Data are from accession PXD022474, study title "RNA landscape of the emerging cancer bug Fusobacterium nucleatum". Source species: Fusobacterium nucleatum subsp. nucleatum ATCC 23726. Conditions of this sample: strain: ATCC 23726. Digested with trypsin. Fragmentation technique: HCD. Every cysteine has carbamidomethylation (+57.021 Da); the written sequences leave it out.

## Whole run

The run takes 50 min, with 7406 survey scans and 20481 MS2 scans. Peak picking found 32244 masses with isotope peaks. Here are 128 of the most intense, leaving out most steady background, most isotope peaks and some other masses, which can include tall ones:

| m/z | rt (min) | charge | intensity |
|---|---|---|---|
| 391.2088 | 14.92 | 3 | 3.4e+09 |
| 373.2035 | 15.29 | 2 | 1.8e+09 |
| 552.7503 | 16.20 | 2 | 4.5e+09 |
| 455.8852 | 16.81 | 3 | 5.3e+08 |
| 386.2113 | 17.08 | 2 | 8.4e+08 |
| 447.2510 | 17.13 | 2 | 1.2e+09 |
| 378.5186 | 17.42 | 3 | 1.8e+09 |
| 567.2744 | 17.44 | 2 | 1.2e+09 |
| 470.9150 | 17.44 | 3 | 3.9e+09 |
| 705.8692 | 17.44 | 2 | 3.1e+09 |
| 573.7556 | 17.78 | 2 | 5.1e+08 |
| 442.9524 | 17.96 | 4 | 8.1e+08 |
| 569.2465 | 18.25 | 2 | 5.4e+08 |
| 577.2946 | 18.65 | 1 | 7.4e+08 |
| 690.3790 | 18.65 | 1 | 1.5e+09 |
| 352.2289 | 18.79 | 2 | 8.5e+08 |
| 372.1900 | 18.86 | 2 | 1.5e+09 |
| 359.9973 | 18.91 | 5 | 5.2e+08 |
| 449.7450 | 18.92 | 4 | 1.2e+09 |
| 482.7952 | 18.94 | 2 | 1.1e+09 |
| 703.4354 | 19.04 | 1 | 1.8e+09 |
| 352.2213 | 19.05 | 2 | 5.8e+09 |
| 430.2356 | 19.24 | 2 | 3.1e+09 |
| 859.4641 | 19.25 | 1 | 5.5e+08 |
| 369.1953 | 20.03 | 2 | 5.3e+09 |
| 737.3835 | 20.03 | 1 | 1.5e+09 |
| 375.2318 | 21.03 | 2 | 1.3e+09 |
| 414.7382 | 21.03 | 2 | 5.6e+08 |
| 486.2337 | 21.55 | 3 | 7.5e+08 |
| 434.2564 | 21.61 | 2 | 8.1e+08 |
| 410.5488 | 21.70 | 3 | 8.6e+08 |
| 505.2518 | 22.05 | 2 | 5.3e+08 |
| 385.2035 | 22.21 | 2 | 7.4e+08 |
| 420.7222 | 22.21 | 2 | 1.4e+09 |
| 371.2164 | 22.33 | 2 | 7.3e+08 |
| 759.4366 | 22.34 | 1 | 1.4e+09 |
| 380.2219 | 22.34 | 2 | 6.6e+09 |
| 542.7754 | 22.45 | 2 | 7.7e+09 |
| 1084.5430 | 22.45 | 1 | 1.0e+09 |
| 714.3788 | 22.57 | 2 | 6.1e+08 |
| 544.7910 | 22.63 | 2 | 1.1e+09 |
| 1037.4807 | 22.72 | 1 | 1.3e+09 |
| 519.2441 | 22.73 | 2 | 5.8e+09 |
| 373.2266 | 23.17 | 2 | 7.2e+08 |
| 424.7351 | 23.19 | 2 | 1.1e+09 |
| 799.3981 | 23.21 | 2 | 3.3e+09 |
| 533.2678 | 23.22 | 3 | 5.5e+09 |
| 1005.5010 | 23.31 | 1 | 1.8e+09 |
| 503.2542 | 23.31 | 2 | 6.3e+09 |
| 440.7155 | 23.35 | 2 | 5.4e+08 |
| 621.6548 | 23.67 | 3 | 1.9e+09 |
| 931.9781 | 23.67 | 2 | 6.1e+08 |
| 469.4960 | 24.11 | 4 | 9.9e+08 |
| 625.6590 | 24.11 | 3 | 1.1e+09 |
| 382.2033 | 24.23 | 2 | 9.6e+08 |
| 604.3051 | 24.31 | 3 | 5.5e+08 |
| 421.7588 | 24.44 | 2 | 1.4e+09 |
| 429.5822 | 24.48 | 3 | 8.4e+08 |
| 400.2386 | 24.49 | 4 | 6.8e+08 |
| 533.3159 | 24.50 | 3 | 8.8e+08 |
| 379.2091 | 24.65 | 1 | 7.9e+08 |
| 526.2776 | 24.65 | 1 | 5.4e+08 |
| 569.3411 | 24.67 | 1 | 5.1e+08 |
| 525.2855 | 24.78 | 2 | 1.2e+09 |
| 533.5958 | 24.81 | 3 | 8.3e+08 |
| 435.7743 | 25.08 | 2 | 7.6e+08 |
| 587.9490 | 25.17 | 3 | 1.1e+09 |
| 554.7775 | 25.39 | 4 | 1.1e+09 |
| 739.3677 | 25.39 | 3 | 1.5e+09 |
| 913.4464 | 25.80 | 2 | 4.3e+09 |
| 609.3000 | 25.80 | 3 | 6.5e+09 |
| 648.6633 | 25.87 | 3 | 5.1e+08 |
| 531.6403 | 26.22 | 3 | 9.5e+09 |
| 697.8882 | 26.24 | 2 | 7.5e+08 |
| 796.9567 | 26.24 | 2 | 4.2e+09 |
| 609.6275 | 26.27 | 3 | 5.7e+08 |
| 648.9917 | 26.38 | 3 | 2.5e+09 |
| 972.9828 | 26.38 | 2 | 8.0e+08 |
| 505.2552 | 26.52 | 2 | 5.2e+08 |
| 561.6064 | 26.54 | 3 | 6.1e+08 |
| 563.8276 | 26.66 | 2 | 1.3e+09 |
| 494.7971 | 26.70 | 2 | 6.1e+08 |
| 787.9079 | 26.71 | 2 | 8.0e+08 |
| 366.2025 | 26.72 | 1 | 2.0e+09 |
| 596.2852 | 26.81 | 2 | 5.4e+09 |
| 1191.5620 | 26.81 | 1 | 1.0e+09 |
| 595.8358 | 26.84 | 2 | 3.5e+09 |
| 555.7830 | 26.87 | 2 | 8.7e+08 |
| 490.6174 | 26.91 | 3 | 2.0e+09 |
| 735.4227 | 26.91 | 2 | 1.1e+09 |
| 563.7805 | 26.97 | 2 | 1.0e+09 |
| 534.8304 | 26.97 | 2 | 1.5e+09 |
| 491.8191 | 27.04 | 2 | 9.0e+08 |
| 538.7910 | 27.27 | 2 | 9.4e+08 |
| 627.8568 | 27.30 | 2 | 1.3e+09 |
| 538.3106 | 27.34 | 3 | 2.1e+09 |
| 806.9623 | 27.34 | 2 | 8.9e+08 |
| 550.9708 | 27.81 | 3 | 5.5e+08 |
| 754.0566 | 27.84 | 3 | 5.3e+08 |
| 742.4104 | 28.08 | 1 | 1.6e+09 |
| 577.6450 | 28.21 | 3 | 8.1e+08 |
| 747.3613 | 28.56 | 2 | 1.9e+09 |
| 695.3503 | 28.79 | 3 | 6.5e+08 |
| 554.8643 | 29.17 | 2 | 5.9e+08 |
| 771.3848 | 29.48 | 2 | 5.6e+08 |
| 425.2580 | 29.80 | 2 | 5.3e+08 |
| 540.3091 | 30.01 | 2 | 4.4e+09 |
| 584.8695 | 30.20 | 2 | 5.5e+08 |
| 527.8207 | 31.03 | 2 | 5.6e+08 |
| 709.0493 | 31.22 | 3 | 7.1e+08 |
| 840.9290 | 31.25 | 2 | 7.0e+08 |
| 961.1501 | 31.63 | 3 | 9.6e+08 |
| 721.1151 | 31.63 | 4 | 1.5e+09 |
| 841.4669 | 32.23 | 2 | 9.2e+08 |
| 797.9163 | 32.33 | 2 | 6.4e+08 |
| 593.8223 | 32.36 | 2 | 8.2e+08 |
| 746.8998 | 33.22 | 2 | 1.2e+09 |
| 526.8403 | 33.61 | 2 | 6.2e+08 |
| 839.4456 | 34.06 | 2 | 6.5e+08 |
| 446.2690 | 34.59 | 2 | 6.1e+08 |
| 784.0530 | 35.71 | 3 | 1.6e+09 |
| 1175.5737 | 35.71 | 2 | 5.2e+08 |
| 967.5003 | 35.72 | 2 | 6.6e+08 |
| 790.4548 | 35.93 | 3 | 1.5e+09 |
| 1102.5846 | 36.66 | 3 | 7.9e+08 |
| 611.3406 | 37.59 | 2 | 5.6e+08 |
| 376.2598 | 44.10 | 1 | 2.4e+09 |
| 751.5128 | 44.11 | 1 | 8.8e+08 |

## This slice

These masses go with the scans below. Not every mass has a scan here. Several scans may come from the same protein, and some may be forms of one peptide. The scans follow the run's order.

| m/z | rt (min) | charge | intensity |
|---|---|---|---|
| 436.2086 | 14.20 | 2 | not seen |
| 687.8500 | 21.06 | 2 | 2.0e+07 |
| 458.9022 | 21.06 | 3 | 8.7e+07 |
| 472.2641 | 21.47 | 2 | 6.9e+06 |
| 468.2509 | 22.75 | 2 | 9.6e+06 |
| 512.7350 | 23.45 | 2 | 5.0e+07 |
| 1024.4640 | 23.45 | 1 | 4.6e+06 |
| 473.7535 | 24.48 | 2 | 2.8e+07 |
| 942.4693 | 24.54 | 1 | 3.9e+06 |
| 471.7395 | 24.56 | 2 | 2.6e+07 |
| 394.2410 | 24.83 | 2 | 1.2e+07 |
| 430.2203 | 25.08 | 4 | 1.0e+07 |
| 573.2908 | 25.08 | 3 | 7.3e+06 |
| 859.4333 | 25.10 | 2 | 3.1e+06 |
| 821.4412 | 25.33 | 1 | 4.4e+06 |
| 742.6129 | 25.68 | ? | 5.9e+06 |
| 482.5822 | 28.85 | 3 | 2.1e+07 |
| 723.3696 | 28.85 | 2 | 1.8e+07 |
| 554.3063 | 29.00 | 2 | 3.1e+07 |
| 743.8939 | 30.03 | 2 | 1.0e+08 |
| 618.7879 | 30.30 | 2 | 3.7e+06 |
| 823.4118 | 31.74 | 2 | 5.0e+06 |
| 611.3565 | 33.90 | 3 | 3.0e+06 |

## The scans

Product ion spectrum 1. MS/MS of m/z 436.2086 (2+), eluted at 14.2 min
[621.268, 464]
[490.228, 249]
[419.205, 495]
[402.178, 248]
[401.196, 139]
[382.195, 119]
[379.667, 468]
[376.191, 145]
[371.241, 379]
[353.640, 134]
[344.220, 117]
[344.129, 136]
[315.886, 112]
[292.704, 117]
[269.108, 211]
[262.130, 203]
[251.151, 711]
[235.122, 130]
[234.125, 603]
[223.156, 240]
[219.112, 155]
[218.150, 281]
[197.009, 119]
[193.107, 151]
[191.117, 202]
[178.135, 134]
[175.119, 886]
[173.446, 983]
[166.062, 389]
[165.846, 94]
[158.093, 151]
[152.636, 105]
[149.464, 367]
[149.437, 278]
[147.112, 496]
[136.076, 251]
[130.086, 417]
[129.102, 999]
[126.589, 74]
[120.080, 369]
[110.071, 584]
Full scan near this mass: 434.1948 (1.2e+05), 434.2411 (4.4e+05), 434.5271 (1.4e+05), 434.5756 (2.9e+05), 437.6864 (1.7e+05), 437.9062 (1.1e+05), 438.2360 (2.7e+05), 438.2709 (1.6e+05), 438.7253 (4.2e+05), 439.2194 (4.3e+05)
Matched peaks:
  147.112 y1+
  490.228 y4+
  621.268 y5+
  379.667 y6++
  251.151 b2+
  382.195 b3+
  129.102 y1-H2O+
  130.086 y1-NH3+
  223.156 a2+
  110.071 immonium H
Plausible peptides: {"LHMNNDK": 0.90}
Protein: DNA polymerase III, beta subunit (dnaN, D5RFT5)

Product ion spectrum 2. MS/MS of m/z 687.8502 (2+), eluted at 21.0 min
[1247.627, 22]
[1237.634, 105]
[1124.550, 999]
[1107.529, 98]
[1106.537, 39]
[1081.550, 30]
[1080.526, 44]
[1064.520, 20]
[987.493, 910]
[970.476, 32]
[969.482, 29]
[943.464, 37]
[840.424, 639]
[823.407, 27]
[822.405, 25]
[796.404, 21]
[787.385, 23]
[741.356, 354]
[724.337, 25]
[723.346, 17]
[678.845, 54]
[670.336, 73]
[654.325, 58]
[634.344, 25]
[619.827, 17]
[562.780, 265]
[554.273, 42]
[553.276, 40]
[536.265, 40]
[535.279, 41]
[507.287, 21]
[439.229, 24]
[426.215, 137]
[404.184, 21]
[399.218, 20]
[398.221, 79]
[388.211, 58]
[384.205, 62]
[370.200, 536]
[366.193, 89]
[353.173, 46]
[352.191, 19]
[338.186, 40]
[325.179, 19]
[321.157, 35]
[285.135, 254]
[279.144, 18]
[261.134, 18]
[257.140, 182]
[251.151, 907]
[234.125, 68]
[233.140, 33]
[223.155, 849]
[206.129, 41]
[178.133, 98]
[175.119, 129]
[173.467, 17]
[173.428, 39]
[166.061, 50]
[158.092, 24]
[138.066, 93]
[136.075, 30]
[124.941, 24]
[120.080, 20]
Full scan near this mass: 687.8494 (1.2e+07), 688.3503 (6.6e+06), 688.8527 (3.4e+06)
Matched peaks:
  175.119 y1+
  338.186 y2+
  439.229 y3+
  553.276 y4+
  654.325 y5+
  741.356 y6+
  840.424 y7+
  987.493 y8+
  1124.550 y9+
  562.780 y9++
  1237.634 y10+
  251.151 b2+
  388.211 b3+
  535.279 b4+
  634.344 b5+
  158.092 y1-NH3+
  321.157 y2-NH3+
  723.346 y6-H2O+
  724.337 y6-NH3+
  822.405 y7-H2O+
  823.407 y7-NH3+
  969.482 y8-H2O+
  970.476 y8-NH3+
  1106.537 y9-H2O+
  1107.529 y9-NH3+
  554.273 y9-NH3++
  233.140 b2-H2O+
  370.200 b3-H2O+
  352.191 b6-H2O++
  223.155 a2+
  507.287 a4+
  678.845 prec-H2O++
  257.140 internal HF-CO
  285.135 internal HF
  384.205 internal HFV
  398.221 internal LHF
  120.080 immonium F
  136.075 immonium Y
Plausible peptides: {"HLHFVSTNTYR": 0.99}
Protein: DNA polymerase III, beta subunit (dnaN, D5RFT5)

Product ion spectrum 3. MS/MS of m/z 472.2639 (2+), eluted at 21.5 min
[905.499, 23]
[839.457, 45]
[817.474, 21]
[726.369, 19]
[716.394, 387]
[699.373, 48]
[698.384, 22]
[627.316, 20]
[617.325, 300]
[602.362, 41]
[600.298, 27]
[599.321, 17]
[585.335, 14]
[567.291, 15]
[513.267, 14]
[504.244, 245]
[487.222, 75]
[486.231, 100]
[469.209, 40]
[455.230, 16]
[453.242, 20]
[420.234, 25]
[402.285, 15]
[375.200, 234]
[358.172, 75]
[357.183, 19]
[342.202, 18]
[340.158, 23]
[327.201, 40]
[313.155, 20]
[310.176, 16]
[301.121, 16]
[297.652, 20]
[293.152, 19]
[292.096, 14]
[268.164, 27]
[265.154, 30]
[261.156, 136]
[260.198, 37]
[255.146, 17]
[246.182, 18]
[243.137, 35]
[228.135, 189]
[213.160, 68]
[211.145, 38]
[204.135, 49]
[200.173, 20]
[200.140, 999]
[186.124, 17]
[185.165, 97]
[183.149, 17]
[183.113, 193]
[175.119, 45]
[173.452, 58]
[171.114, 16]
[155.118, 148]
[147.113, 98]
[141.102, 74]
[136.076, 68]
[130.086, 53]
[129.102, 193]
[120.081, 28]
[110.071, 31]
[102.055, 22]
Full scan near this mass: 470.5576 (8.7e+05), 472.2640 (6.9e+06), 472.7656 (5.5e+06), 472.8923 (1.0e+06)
Matched peaks:
  147.113 y1+
  204.135 y2+
  261.156 y3+
  375.200 y4+
  504.244 y5+
  617.325 y6+
  716.394 y7+
  228.135 b2+
  327.201 b3+
  129.102 y1-H2O+
  130.086 y1-NH3+
  186.124 y2-H2O+
  358.172 y4-NH3+
  486.231 y5-H2O+
  599.321 y6-H2O+
  600.298 y6-NH3+
  698.384 y7-H2O+
  699.373 y7-NH3+
  310.176 b3-NH3+
  200.140 a2+
  185.165 internal IV-CO
  213.160 internal IV
  342.202 internal VIE
  102.055 immonium E
Plausible peptides: {"NIVIENGGK": 0.99}
Protein: Aminotransferase (HMPREF0397_0747, D5RC12)

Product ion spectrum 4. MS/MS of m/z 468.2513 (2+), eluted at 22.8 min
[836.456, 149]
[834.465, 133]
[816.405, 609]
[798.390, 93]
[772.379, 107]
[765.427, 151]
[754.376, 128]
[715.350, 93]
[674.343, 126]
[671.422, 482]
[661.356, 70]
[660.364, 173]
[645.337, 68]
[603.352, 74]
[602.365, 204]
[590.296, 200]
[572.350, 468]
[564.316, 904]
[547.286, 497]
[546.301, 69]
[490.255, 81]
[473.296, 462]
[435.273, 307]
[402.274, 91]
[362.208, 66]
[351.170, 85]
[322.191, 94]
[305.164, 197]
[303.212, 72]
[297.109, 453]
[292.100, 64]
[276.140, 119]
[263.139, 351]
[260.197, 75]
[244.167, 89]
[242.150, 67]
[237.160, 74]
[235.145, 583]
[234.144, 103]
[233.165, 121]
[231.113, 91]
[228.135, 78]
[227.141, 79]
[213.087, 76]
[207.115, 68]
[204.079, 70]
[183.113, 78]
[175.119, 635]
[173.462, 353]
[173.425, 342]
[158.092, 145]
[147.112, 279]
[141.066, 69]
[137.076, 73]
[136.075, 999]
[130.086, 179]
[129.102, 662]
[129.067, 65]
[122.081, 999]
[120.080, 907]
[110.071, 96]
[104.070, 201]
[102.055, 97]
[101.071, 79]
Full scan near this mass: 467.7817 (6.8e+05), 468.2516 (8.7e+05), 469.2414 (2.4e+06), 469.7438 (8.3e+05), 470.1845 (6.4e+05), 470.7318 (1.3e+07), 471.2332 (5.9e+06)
Matched peaks:
  147.112 y1+
  234.144 y2+
  490.255 y5+
  547.286 y6+
  660.364 y7+
  129.067 b2+
  276.140 b3+
  129.102 y1-H2O+
  130.086 y1-NH3+
  101.071 a2+
  120.080 immonium F
Plausible peptides: {"GAFLGANASK": 0.98}
Protein: Sigma-54 interaction domain protein (atoC, D5RBS7)

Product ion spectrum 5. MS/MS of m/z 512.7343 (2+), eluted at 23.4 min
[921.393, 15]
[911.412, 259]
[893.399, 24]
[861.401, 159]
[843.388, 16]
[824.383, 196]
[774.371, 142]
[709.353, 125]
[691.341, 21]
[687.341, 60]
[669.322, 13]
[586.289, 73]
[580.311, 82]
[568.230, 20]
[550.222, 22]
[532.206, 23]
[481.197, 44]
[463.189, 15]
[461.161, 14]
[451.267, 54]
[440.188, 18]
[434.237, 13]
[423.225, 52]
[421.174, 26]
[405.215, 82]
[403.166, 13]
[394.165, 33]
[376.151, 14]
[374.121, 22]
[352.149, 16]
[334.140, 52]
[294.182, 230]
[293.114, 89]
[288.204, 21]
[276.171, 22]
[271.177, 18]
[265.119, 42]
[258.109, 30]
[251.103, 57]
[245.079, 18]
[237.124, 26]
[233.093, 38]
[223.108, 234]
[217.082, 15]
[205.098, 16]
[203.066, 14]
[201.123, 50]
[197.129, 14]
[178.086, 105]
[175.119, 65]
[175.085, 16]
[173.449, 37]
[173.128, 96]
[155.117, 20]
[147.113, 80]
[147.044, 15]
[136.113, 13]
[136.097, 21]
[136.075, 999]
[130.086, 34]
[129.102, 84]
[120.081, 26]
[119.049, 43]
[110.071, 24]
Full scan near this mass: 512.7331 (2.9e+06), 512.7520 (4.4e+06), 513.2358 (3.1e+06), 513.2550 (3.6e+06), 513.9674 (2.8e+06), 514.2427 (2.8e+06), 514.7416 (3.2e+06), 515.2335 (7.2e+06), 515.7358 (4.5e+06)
Matched peaks:
  147.113 y1+
  294.182 y2+
  423.225 y3+
  586.289 y4+
  687.341 y5+
  774.371 y6+
  861.401 y7+
  251.103 b2+
  129.102 y1-H2O+
  130.086 y1-NH3+
  276.171 y2-H2O+
  405.215 y3-H2O+
  669.322 y5-H2O+
  843.388 y7-H2O+
  233.093 b2-H2O+
  421.174 b4-H2O+
  223.108 a2+
  237.124 internal TY-CO
  265.119 internal TY
  293.114 internal YE
  334.140 internal STY-H2O
  352.149 internal STY
  376.151 internal TYE-H2O
  394.165 internal TYE
  481.197 internal STYE
  120.081 immonium F
  136.075 immonium Y
Plausible peptides: {"YSSTYEFK": 0.99}
Protein: DNA polymerase III, beta subunit (dnaN, D5RFT5)

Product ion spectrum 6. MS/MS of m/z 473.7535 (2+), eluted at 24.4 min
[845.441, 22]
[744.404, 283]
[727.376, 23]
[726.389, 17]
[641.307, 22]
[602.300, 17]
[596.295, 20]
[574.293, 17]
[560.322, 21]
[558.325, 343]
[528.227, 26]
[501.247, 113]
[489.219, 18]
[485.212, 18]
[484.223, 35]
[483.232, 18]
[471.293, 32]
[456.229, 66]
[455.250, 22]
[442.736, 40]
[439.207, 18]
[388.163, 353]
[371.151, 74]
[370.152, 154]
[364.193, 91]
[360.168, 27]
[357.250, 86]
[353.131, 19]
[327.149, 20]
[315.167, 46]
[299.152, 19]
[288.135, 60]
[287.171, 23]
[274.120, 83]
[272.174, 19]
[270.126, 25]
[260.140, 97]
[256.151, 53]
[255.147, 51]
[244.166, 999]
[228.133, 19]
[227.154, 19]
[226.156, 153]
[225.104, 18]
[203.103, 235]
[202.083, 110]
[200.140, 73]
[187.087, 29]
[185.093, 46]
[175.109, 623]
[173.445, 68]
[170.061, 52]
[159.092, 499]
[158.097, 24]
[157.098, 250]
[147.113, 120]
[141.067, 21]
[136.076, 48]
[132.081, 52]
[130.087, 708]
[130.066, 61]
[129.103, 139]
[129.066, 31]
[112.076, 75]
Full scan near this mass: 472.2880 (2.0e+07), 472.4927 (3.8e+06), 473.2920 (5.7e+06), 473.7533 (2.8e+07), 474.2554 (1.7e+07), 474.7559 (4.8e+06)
Matched peaks:
  147.113 y1+
  244.166 y2+
  357.250 y3+
  471.293 y4+
  558.325 y5+
  744.404 y6+
  203.103 b2+
  129.103 y1-H2O+
  130.087 y1-NH3+
  226.156 y2-H2O+
  726.389 y6-H2O+
  727.376 y6-NH3+
  364.193 y6-NH3++
  185.093 b2-H2O+
  175.109 a2+
  200.140 internal NI-CO
  202.083 internal SN
  228.133 internal NI
  260.140 internal TW-CO
  270.126 internal TW-H2O
  274.120 internal WS
  288.135 internal TW
  315.167 internal SNI
  370.152 internal WSN-H2O
  388.163 internal WSN
  501.247 internal WSNI
  159.092 immonium W
Plausible peptides: {"TTWSNIPK": 0.99}
Protein: Aminotransferase (HMPREF0397_0747, D5RC12)

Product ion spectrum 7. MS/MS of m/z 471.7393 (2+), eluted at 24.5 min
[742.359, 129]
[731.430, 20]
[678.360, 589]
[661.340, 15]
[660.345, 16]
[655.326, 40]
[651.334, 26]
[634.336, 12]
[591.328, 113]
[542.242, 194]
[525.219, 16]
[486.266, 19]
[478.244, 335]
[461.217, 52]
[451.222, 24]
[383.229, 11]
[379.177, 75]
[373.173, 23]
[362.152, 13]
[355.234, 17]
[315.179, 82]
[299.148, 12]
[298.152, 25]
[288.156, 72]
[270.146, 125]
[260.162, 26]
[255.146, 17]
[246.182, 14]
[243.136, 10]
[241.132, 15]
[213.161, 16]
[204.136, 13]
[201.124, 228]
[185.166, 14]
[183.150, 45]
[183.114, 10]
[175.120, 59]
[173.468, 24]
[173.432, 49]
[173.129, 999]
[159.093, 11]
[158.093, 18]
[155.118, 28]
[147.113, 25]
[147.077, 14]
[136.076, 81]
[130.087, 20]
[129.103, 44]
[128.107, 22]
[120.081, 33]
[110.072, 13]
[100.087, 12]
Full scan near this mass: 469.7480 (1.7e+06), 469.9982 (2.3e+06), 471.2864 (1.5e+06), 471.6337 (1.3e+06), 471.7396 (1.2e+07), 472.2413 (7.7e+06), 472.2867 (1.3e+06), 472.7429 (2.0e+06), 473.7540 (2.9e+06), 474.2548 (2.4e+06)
Matched peaks:
  175.120 y1+
  379.177 y3+
  542.242 y4+
  655.326 y5+
  742.359 y6+
  201.124 b2+
  288.156 b3+
  158.093 y1-NH3+
  315.179 y3-CH4SO+
  362.152 y3-NH3+
  478.244 y4-CH4SO+
  525.219 y4-NH3+
  591.328 y5-CH4SO+
  678.360 y6-CH4SO+
  183.114 b2-H2O+
  270.146 b3-H2O+
  383.229 b4-H2O+
  173.129 a2+
  260.162 a3+
  136.076 immonium Y
Plausible peptides: {"SLSIYGM(ox)R": 0.99}
Protein: Aminotransferase (HMPREF0397_0747, D5RC12)

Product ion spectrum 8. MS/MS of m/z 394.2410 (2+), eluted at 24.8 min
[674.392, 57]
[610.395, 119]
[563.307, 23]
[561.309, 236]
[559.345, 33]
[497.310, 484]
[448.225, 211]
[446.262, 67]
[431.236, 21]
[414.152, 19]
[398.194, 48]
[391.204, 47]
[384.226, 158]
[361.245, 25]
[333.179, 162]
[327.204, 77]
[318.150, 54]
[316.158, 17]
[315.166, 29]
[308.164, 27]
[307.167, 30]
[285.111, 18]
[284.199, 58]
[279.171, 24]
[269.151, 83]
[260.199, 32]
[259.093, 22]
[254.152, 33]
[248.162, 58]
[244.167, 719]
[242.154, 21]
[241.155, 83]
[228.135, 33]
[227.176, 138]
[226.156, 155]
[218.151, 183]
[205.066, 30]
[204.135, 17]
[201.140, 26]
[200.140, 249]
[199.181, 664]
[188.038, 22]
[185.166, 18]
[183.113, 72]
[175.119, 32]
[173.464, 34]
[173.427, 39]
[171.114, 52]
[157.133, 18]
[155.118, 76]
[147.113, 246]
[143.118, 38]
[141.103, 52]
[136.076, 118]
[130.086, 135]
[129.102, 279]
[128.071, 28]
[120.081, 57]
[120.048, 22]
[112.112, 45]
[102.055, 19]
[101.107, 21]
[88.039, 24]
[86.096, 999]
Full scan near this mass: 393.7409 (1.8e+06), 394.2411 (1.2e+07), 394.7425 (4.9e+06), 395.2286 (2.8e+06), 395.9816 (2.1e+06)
Matched peaks:
  147.113 y1+
  244.167 y2+
  391.204 y3+
  448.225 y4+
  561.309 y5+
  674.392 y6+
  227.176 b2+
  129.102 y1-H2O+
  130.086 y1-NH3+
  226.156 y2-H2O+
  327.204 y3-CH4SO+
  384.226 y4-CH4SO+
  497.310 y5-CH4SO+
  610.395 y6-CH4SO+
  199.181 a2+
  143.118 internal IG-CO
  171.114 internal IG
  205.066 internal GM(ox)
  284.199 internal LIG
  318.150 internal IGM(ox)
  431.236 internal LIGM(ox)
  86.096 immonium L/I
  101.107 immonium K
Plausible peptides: {"LLIGM(ox)PK": 0.99}
Protein: Aminotransferase (HMPREF0397_0747, D5RC12)

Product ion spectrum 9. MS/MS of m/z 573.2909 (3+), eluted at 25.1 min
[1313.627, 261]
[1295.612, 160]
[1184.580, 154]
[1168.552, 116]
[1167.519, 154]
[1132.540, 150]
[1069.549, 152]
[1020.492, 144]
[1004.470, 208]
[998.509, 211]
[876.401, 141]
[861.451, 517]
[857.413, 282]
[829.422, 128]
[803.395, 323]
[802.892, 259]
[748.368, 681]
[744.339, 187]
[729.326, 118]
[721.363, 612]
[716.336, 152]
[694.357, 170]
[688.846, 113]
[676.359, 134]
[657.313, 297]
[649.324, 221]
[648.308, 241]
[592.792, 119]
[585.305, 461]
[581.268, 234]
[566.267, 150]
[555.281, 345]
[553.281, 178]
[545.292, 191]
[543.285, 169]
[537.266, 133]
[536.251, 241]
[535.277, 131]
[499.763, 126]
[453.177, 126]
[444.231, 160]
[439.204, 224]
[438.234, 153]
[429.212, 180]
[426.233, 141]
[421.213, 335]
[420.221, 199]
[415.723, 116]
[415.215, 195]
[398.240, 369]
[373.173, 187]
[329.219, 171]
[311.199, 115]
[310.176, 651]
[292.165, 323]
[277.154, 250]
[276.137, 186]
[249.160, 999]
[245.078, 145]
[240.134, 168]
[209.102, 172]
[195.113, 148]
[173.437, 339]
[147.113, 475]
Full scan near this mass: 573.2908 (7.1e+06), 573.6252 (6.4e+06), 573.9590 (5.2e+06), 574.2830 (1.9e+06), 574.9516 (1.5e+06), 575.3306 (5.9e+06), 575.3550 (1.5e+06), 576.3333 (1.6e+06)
Matched peaks:
  147.113 y1+
  310.176 y2+
  438.234 y3+
  585.305 y4+
  748.368 y5+
  861.451 y6+
  998.509 y7+
  499.763 y7++
  1069.549 y8+
  535.277 y8++
  1184.580 y9+
  592.792 y9++
  1313.627 y10+
  657.313 y10++
  721.363 y11++
  802.892 y12++
  277.154 b2+
  649.324 b5+
  857.413 b7+
  429.212 b7++
  292.165 y2-H2O+
  421.213 y3-NH3+
  1295.612 y10-H2O+
  648.308 y10-H2O++
  249.160 a2+
  829.422 a7+
  209.102 internal AH
  245.078 internal ED
  373.173 internal KED
  453.177 internal EDAH
  803.395 y12++ M+1
Plausible peptides: {"IYKEDAHLYFQYK": 0.99}
Protein: DNA polymerase III, beta subunit (dnaN, D5RFT5)

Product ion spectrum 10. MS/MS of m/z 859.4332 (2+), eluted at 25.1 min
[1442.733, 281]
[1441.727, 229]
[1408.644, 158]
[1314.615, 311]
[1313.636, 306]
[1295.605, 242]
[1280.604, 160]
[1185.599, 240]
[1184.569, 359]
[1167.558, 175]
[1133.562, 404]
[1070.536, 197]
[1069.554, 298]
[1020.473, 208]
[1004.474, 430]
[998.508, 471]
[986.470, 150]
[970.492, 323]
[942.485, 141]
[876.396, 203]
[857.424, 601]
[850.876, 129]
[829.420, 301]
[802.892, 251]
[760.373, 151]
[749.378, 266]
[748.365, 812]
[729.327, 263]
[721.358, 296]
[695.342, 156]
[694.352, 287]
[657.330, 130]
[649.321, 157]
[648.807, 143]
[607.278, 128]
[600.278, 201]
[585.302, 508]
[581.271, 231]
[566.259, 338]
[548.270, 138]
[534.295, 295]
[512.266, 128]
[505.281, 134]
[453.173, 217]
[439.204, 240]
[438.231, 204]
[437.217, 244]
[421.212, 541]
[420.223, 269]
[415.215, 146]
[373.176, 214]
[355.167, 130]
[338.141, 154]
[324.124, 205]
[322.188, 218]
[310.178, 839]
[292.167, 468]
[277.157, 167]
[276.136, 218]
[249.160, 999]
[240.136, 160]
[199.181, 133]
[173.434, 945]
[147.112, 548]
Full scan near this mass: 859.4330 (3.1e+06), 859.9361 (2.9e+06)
Same neutral mass as scan 9, at another charge and at about the same time. The peaks in common include that scan's y4+, y5+, y7+, y8+, y9+, y10+, y11++ and y12++.
Matched peaks:
  147.112 y1+
  310.178 y2+
  438.231 y3+
  585.302 y4+
  748.365 y5+
  998.508 y7+
  1069.554 y8+
  1184.569 y9+
  1313.636 y10+
  1441.727 y11+
  721.358 y11++
  802.892 y12++
  277.157 b2+
  534.295 b4+
  649.321 b5+
  857.424 b7+
  970.492 b8+
  1133.562 b9+
  292.167 y2-H2O+
  420.223 y3-H2O+
  421.212 y3-NH3+
  1167.558 y9-NH3+
  1295.605 y10-H2O+
  648.807 y10-NH3++
  249.160 a2+
  829.420 a7+
  276.136 internal FQ
  322.188 internal AHL
  437.217 internal DAHL
  453.173 internal EDAH
  1442.733 y11+ M+1
Plausible peptides: {"IYKEDAHLYFQYK": 0.99}
Protein: DNA polymerase III, beta subunit (dnaN, D5RFT5)

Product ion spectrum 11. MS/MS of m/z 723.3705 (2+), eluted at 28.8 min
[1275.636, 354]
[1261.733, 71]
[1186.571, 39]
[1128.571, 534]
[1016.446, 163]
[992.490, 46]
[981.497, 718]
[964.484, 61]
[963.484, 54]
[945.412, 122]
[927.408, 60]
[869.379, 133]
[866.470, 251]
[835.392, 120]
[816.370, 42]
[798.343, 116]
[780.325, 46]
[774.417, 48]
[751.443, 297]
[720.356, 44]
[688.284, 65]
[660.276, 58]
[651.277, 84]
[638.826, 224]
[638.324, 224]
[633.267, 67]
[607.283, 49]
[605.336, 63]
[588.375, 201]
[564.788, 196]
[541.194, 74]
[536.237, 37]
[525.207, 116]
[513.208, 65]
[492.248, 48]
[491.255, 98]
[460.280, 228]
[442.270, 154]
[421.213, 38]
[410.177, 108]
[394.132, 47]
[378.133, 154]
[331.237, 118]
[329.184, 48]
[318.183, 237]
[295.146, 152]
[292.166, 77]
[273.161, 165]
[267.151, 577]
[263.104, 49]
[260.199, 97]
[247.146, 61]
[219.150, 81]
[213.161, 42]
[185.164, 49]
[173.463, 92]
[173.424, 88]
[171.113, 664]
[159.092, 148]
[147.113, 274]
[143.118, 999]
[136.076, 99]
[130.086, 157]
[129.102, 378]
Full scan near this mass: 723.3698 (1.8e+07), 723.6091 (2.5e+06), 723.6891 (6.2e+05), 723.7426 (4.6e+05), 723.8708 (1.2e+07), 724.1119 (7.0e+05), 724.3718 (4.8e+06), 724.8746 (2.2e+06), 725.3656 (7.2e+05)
Matched peaks:
  147.113 y1+
  260.199 y2+
  331.237 y3+
  460.280 y4+
  588.375 y5+
  751.443 y6+
  866.470 y7+
  981.497 y8+
  491.255 y8++
  1128.571 y9+
  564.788 y9++
  1275.636 y10+
  638.324 y10++
  171.113 b2+
  318.183 b3+
  129.102 y1-H2O+
  130.086 y1-NH3+
  442.270 y4-H2O+
  963.484 y8-H2O+
  964.484 y8-NH3+
  143.118 a2+
  219.150 internal VF-CO
  247.146 internal VF
  263.104 internal FD
  267.151 internal FF-CO
  292.166 internal YK
  295.146 internal FF
  329.184 internal KEA
  378.133 internal FDD
  410.177 internal FFD
  421.213 internal YKE
  492.248 internal YKEA
  536.237 internal DYKE
  541.194 internal FDDY
  136.076 immonium Y
  638.826 y10++ M+1
Plausible peptides: {"AVFFDDYKEALK": 0.99}
Protein: Aminotransferase (HMPREF0397_0747, D5RC12)

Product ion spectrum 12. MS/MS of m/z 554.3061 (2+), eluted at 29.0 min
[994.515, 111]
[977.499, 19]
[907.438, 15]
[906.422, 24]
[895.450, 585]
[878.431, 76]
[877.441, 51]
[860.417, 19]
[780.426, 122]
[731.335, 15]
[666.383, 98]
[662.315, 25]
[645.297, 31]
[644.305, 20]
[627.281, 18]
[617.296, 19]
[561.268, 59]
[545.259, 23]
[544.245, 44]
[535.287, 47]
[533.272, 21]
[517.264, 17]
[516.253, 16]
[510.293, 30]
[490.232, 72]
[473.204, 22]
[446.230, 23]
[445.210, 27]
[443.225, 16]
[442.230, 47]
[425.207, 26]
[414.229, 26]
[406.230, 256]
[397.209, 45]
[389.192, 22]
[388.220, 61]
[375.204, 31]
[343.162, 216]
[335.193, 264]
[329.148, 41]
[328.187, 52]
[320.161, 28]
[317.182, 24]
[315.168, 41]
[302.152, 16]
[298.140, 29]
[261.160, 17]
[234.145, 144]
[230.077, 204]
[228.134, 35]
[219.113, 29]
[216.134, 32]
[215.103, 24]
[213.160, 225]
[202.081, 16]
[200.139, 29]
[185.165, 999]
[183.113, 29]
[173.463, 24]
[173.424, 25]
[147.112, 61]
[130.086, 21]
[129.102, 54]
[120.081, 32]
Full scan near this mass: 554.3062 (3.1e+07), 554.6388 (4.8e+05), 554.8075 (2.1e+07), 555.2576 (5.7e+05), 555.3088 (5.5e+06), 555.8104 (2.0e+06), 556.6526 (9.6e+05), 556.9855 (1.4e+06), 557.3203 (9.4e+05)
Matched peaks:
  147.112 y1+
  234.145 y2+
  335.193 y3+
  406.230 y4+
  666.383 y6+
  780.426 y7+
  895.450 y8+
  994.515 y9+
  213.160 b2+
  328.187 b3+
  442.230 b4+
  129.102 y1-H2O+
  130.086 y1-NH3+
  216.134 y2-H2O+
  317.182 y3-H2O+
  388.220 y4-H2O+
  535.287 y5-H2O+
  877.441 y8-H2O+
  878.431 y8-NH3+
  977.499 y9-NH3+
  425.207 b4-NH3+
  185.165 a2+
  200.139 internal NI-CO
  202.081 internal DN-CO
  215.103 internal VD
  219.113 internal FA
  228.134 internal NI
  230.077 internal DN
  261.160 internal IF
  302.152 internal FAT-H2O
  320.161 internal FAT
  329.148 internal VDN
  343.162 internal DNI
  375.204 internal NIF
  490.232 internal DNIF
  120.081 immonium F
Plausible peptides: {"LVDNIFATSK": 0.99}
Protein: Aminotransferase (HMPREF0397_0747, D5RC12)

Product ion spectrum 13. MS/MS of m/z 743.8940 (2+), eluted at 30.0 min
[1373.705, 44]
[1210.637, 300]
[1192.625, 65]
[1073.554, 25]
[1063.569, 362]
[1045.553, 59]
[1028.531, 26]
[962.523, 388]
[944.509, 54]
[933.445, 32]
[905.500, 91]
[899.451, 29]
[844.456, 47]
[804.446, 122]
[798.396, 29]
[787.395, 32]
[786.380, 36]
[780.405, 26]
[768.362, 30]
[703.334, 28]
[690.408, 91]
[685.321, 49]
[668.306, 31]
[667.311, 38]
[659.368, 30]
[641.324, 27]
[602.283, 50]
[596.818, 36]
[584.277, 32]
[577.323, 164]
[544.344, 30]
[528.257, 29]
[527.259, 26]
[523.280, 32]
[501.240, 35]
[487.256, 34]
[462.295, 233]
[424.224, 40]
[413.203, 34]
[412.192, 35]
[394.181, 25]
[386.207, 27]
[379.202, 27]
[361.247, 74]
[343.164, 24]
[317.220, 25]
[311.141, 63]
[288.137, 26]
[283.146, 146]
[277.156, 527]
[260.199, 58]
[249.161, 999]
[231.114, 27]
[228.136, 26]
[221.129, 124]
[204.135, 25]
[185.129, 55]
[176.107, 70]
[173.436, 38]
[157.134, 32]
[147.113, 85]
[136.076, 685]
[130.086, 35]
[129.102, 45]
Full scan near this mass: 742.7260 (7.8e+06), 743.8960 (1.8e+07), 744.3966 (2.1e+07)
Matched peaks:
  147.113 y1+
  260.199 y2+
  361.247 y3+
  462.295 y4+
  577.323 y5+
  690.408 y6+
  804.446 y7+
  905.500 y8+
  962.523 y9+
  1063.569 y10+
  1210.637 y11+
  1373.705 y12+
  277.156 b2+
  424.224 b3+
  129.102 y1-H2O+
  130.086 y1-NH3+
  944.509 y9-H2O+
  1045.553 y10-H2O+
  523.280 y10-H2O++
  1192.625 y11-H2O+
  596.818 y11-H2O++
  249.161 a2+
  228.136 internal NL
  283.146 internal YF-CO
  311.141 internal YF
  343.164 internal NLD
  386.207 internal GTNL
  394.181 internal YFT-H2O
  412.192 internal YFT
  136.076 immonium Y
Plausible peptides: {"IYFTGTNLDTTIK": 0.99}
Protein: DNA polymerase III, beta subunit (dnaN, D5RFT5)

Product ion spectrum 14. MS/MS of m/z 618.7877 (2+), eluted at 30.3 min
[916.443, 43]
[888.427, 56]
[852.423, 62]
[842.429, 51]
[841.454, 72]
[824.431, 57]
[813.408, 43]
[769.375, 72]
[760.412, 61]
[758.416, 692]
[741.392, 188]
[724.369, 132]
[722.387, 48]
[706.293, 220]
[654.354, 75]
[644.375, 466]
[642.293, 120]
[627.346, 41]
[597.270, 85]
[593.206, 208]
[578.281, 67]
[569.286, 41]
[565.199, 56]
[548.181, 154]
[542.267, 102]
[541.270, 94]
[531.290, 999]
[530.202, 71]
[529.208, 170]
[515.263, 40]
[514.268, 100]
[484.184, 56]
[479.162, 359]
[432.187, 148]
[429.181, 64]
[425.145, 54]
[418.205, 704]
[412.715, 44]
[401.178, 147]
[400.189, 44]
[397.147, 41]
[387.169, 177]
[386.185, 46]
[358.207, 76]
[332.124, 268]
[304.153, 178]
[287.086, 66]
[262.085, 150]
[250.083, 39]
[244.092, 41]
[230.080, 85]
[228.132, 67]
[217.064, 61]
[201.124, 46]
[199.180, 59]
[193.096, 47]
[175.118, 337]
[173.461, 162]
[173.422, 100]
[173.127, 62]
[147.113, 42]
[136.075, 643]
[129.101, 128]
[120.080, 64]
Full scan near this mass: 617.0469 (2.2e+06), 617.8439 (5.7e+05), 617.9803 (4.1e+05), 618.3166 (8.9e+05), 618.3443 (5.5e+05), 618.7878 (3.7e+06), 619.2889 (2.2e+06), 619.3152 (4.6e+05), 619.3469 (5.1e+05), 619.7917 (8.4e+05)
Matched peaks:
  175.118 y1+
  418.205 y3+
  531.290 y4+
  644.375 y5+
  758.416 y6+
  332.124 b3+
  479.162 b4+
  593.206 b5+
  706.293 b6+
  400.189 y3-H2O+
  401.178 y3-NH3+
  514.268 y4-NH3+
  627.346 y5-NH3+
  741.392 y6-NH3+
  841.454 y7-CH4SO+
  888.427 y7-NH3+
  529.208 b5-CH4SO+
  642.293 b6-CH4SO+
  244.092 internal NE
  262.085 internal M(ox)N
  136.075 immonium Y
Plausible peptides: {"(pyro)-QGYM(ox)NLLNER": 0.99}
Protein: Aminotransferase (HMPREF0397_0747, D5RC12)

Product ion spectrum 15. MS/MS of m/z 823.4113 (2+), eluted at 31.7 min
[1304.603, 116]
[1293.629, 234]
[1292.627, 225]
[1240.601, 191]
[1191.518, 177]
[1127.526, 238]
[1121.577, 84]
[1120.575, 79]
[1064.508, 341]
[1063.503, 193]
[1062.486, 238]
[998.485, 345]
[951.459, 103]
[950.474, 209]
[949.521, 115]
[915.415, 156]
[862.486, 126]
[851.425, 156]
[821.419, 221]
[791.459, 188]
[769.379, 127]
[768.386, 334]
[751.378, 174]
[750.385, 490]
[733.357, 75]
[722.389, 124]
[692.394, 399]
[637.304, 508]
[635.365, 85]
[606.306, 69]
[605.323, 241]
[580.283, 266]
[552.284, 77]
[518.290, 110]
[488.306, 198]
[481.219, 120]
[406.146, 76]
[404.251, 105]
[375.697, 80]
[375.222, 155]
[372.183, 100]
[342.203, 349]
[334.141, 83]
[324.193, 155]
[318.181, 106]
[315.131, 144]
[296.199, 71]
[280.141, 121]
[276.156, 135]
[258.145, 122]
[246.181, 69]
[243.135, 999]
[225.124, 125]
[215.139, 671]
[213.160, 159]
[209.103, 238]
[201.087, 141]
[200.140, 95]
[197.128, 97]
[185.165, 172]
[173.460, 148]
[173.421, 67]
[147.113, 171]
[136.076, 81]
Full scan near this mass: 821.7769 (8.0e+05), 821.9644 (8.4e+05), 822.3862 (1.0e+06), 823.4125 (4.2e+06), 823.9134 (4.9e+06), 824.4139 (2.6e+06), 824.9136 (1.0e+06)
Matched peaks:
  147.113 y1+
  246.181 y2+
  404.251 y4+
  518.290 y5+
  605.323 y6+
  768.386 y7+
  915.415 y8+
  1062.486 y9+
  1191.518 y10+
  1304.603 y11+
  243.135 b2+
  342.203 b3+
  750.385 y7-H2O+
  375.697 y7-H2O++
  851.425 y8-CH4SO+
  998.485 y9-CH4SO+
  1127.526 y10-CH4SO+
  225.124 b2-H2O+
  324.193 b3-H2O+
  215.139 a2+
  258.145 internal SAV
  136.076 immonium Y
Plausible peptides: {"ELVLEFM(ox)YSNSAVK": 0.99}
Protein: DNA polymerase III, beta subunit (dnaN, D5RFT5)

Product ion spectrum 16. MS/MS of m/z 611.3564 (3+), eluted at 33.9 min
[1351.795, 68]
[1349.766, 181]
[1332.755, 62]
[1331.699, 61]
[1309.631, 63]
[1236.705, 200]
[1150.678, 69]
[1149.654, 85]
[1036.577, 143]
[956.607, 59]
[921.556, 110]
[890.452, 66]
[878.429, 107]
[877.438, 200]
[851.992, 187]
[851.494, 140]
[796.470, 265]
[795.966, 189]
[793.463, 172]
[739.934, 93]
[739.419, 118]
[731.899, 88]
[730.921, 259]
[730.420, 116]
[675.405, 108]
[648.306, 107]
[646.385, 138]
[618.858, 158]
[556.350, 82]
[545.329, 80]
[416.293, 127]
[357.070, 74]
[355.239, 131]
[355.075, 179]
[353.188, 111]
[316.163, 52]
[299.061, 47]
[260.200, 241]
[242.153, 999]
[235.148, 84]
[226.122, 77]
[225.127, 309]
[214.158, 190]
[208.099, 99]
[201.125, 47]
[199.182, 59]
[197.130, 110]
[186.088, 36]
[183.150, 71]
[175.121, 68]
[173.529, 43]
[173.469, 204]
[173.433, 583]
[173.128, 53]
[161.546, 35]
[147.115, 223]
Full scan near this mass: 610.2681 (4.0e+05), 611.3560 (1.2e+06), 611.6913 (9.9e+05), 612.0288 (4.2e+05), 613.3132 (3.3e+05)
Matched peaks:
  147.115 y1+
  260.200 y2+
  416.293 y4+
  545.329 y5+
  646.385 y6+
  793.463 y7+
  921.556 y8+
  1036.577 y9+
  1149.654 y10+
  1236.705 y11+
  618.858 y11++
  1349.766 y12+
  675.405 y12++
  739.419 y13++
  795.966 y14++
  242.153 b2+
  355.239 b3+
  1332.755 y12-NH3+
  730.420 y13-H2O++
  730.921 y13-NH3++
  851.494 y15-NH3++
  225.127 b2-NH3+
  214.158 a2+
  201.125 internal LS
  796.470 y14++ M+1
  851.992 y15-NH3++ M+1
Plausible peptides: {"LQIQLSLDKFTEGVIK": 0.99}
Protein: C4-dicarboxylate anaerobic carrier (HMPREF0397_1069, D5RCY4)

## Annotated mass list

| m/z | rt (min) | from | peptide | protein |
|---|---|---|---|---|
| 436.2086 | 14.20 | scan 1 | LHMNNDK | dnaN |
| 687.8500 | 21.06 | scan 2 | HLHFVSTNTYR | dnaN |
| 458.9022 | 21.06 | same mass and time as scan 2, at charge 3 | HLHFVSTNTYR | dnaN |
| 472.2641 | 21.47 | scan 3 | NIVIENGGK | Aminotransferase (D5RC12) |
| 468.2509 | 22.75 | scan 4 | GAFLGANASK | atoC |
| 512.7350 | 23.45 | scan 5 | YSSTYEFK | dnaN |
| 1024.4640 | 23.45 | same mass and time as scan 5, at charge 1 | YSSTYEFK | dnaN |
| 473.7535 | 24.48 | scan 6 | TTWSNIPK | Aminotransferase (D5RC12) |
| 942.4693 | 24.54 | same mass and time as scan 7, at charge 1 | SLSIYGM(ox)R | Aminotransferase (D5RC12) |
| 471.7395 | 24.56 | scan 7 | SLSIYGM(ox)R | Aminotransferase (D5RC12) |
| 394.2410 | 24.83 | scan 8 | LLIGM(ox)PK | Aminotransferase (D5RC12) |
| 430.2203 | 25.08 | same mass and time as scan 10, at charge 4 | IYKEDAHLYFQYK | dnaN |
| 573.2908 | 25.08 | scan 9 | IYKEDAHLYFQYK | dnaN |
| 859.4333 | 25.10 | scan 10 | IYKEDAHLYFQYK | dnaN |
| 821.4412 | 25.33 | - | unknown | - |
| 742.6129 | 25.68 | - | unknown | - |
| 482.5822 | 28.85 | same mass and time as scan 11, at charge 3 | AVFFDDYKEALK | Aminotransferase (D5RC12) |
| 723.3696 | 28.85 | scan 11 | AVFFDDYKEALK | Aminotransferase (D5RC12) |
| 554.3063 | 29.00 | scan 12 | LVDNIFATSK | Aminotransferase (D5RC12) |
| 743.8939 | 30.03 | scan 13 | IYFTGTNLDTTIK | dnaN |
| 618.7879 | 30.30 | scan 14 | (pyro)-QGYM(ox)NLLNER | Aminotransferase (D5RC12) |
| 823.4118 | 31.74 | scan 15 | ELVLEFM(ox)YSNSAVK | dnaN |
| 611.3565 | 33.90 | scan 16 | LQIQLSLDKFTEGVIK | C4-dicarboxylate anaerobic carrier (D5RCY4) |

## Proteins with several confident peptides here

- Scans 1, 2, 5, 9, 10, 13 and 15: 6 peptides of DNA polymerase III, beta subunit (dnaN, D5RFT5). These scans cover residues 42-54, 169-179, 220-232, 261-267, 287-294 and 348-361 of its 381 residues.
- Scans 3, 6, 7, 8, 11, 12 and 14: 7 peptides of Aminotransferase (HMPREF0397_0747, D5RC12). These scans cover residues 11-20, 87-98, 140-148, 241-247, 260-267, 294-301 and 325-334 of its 415 residues.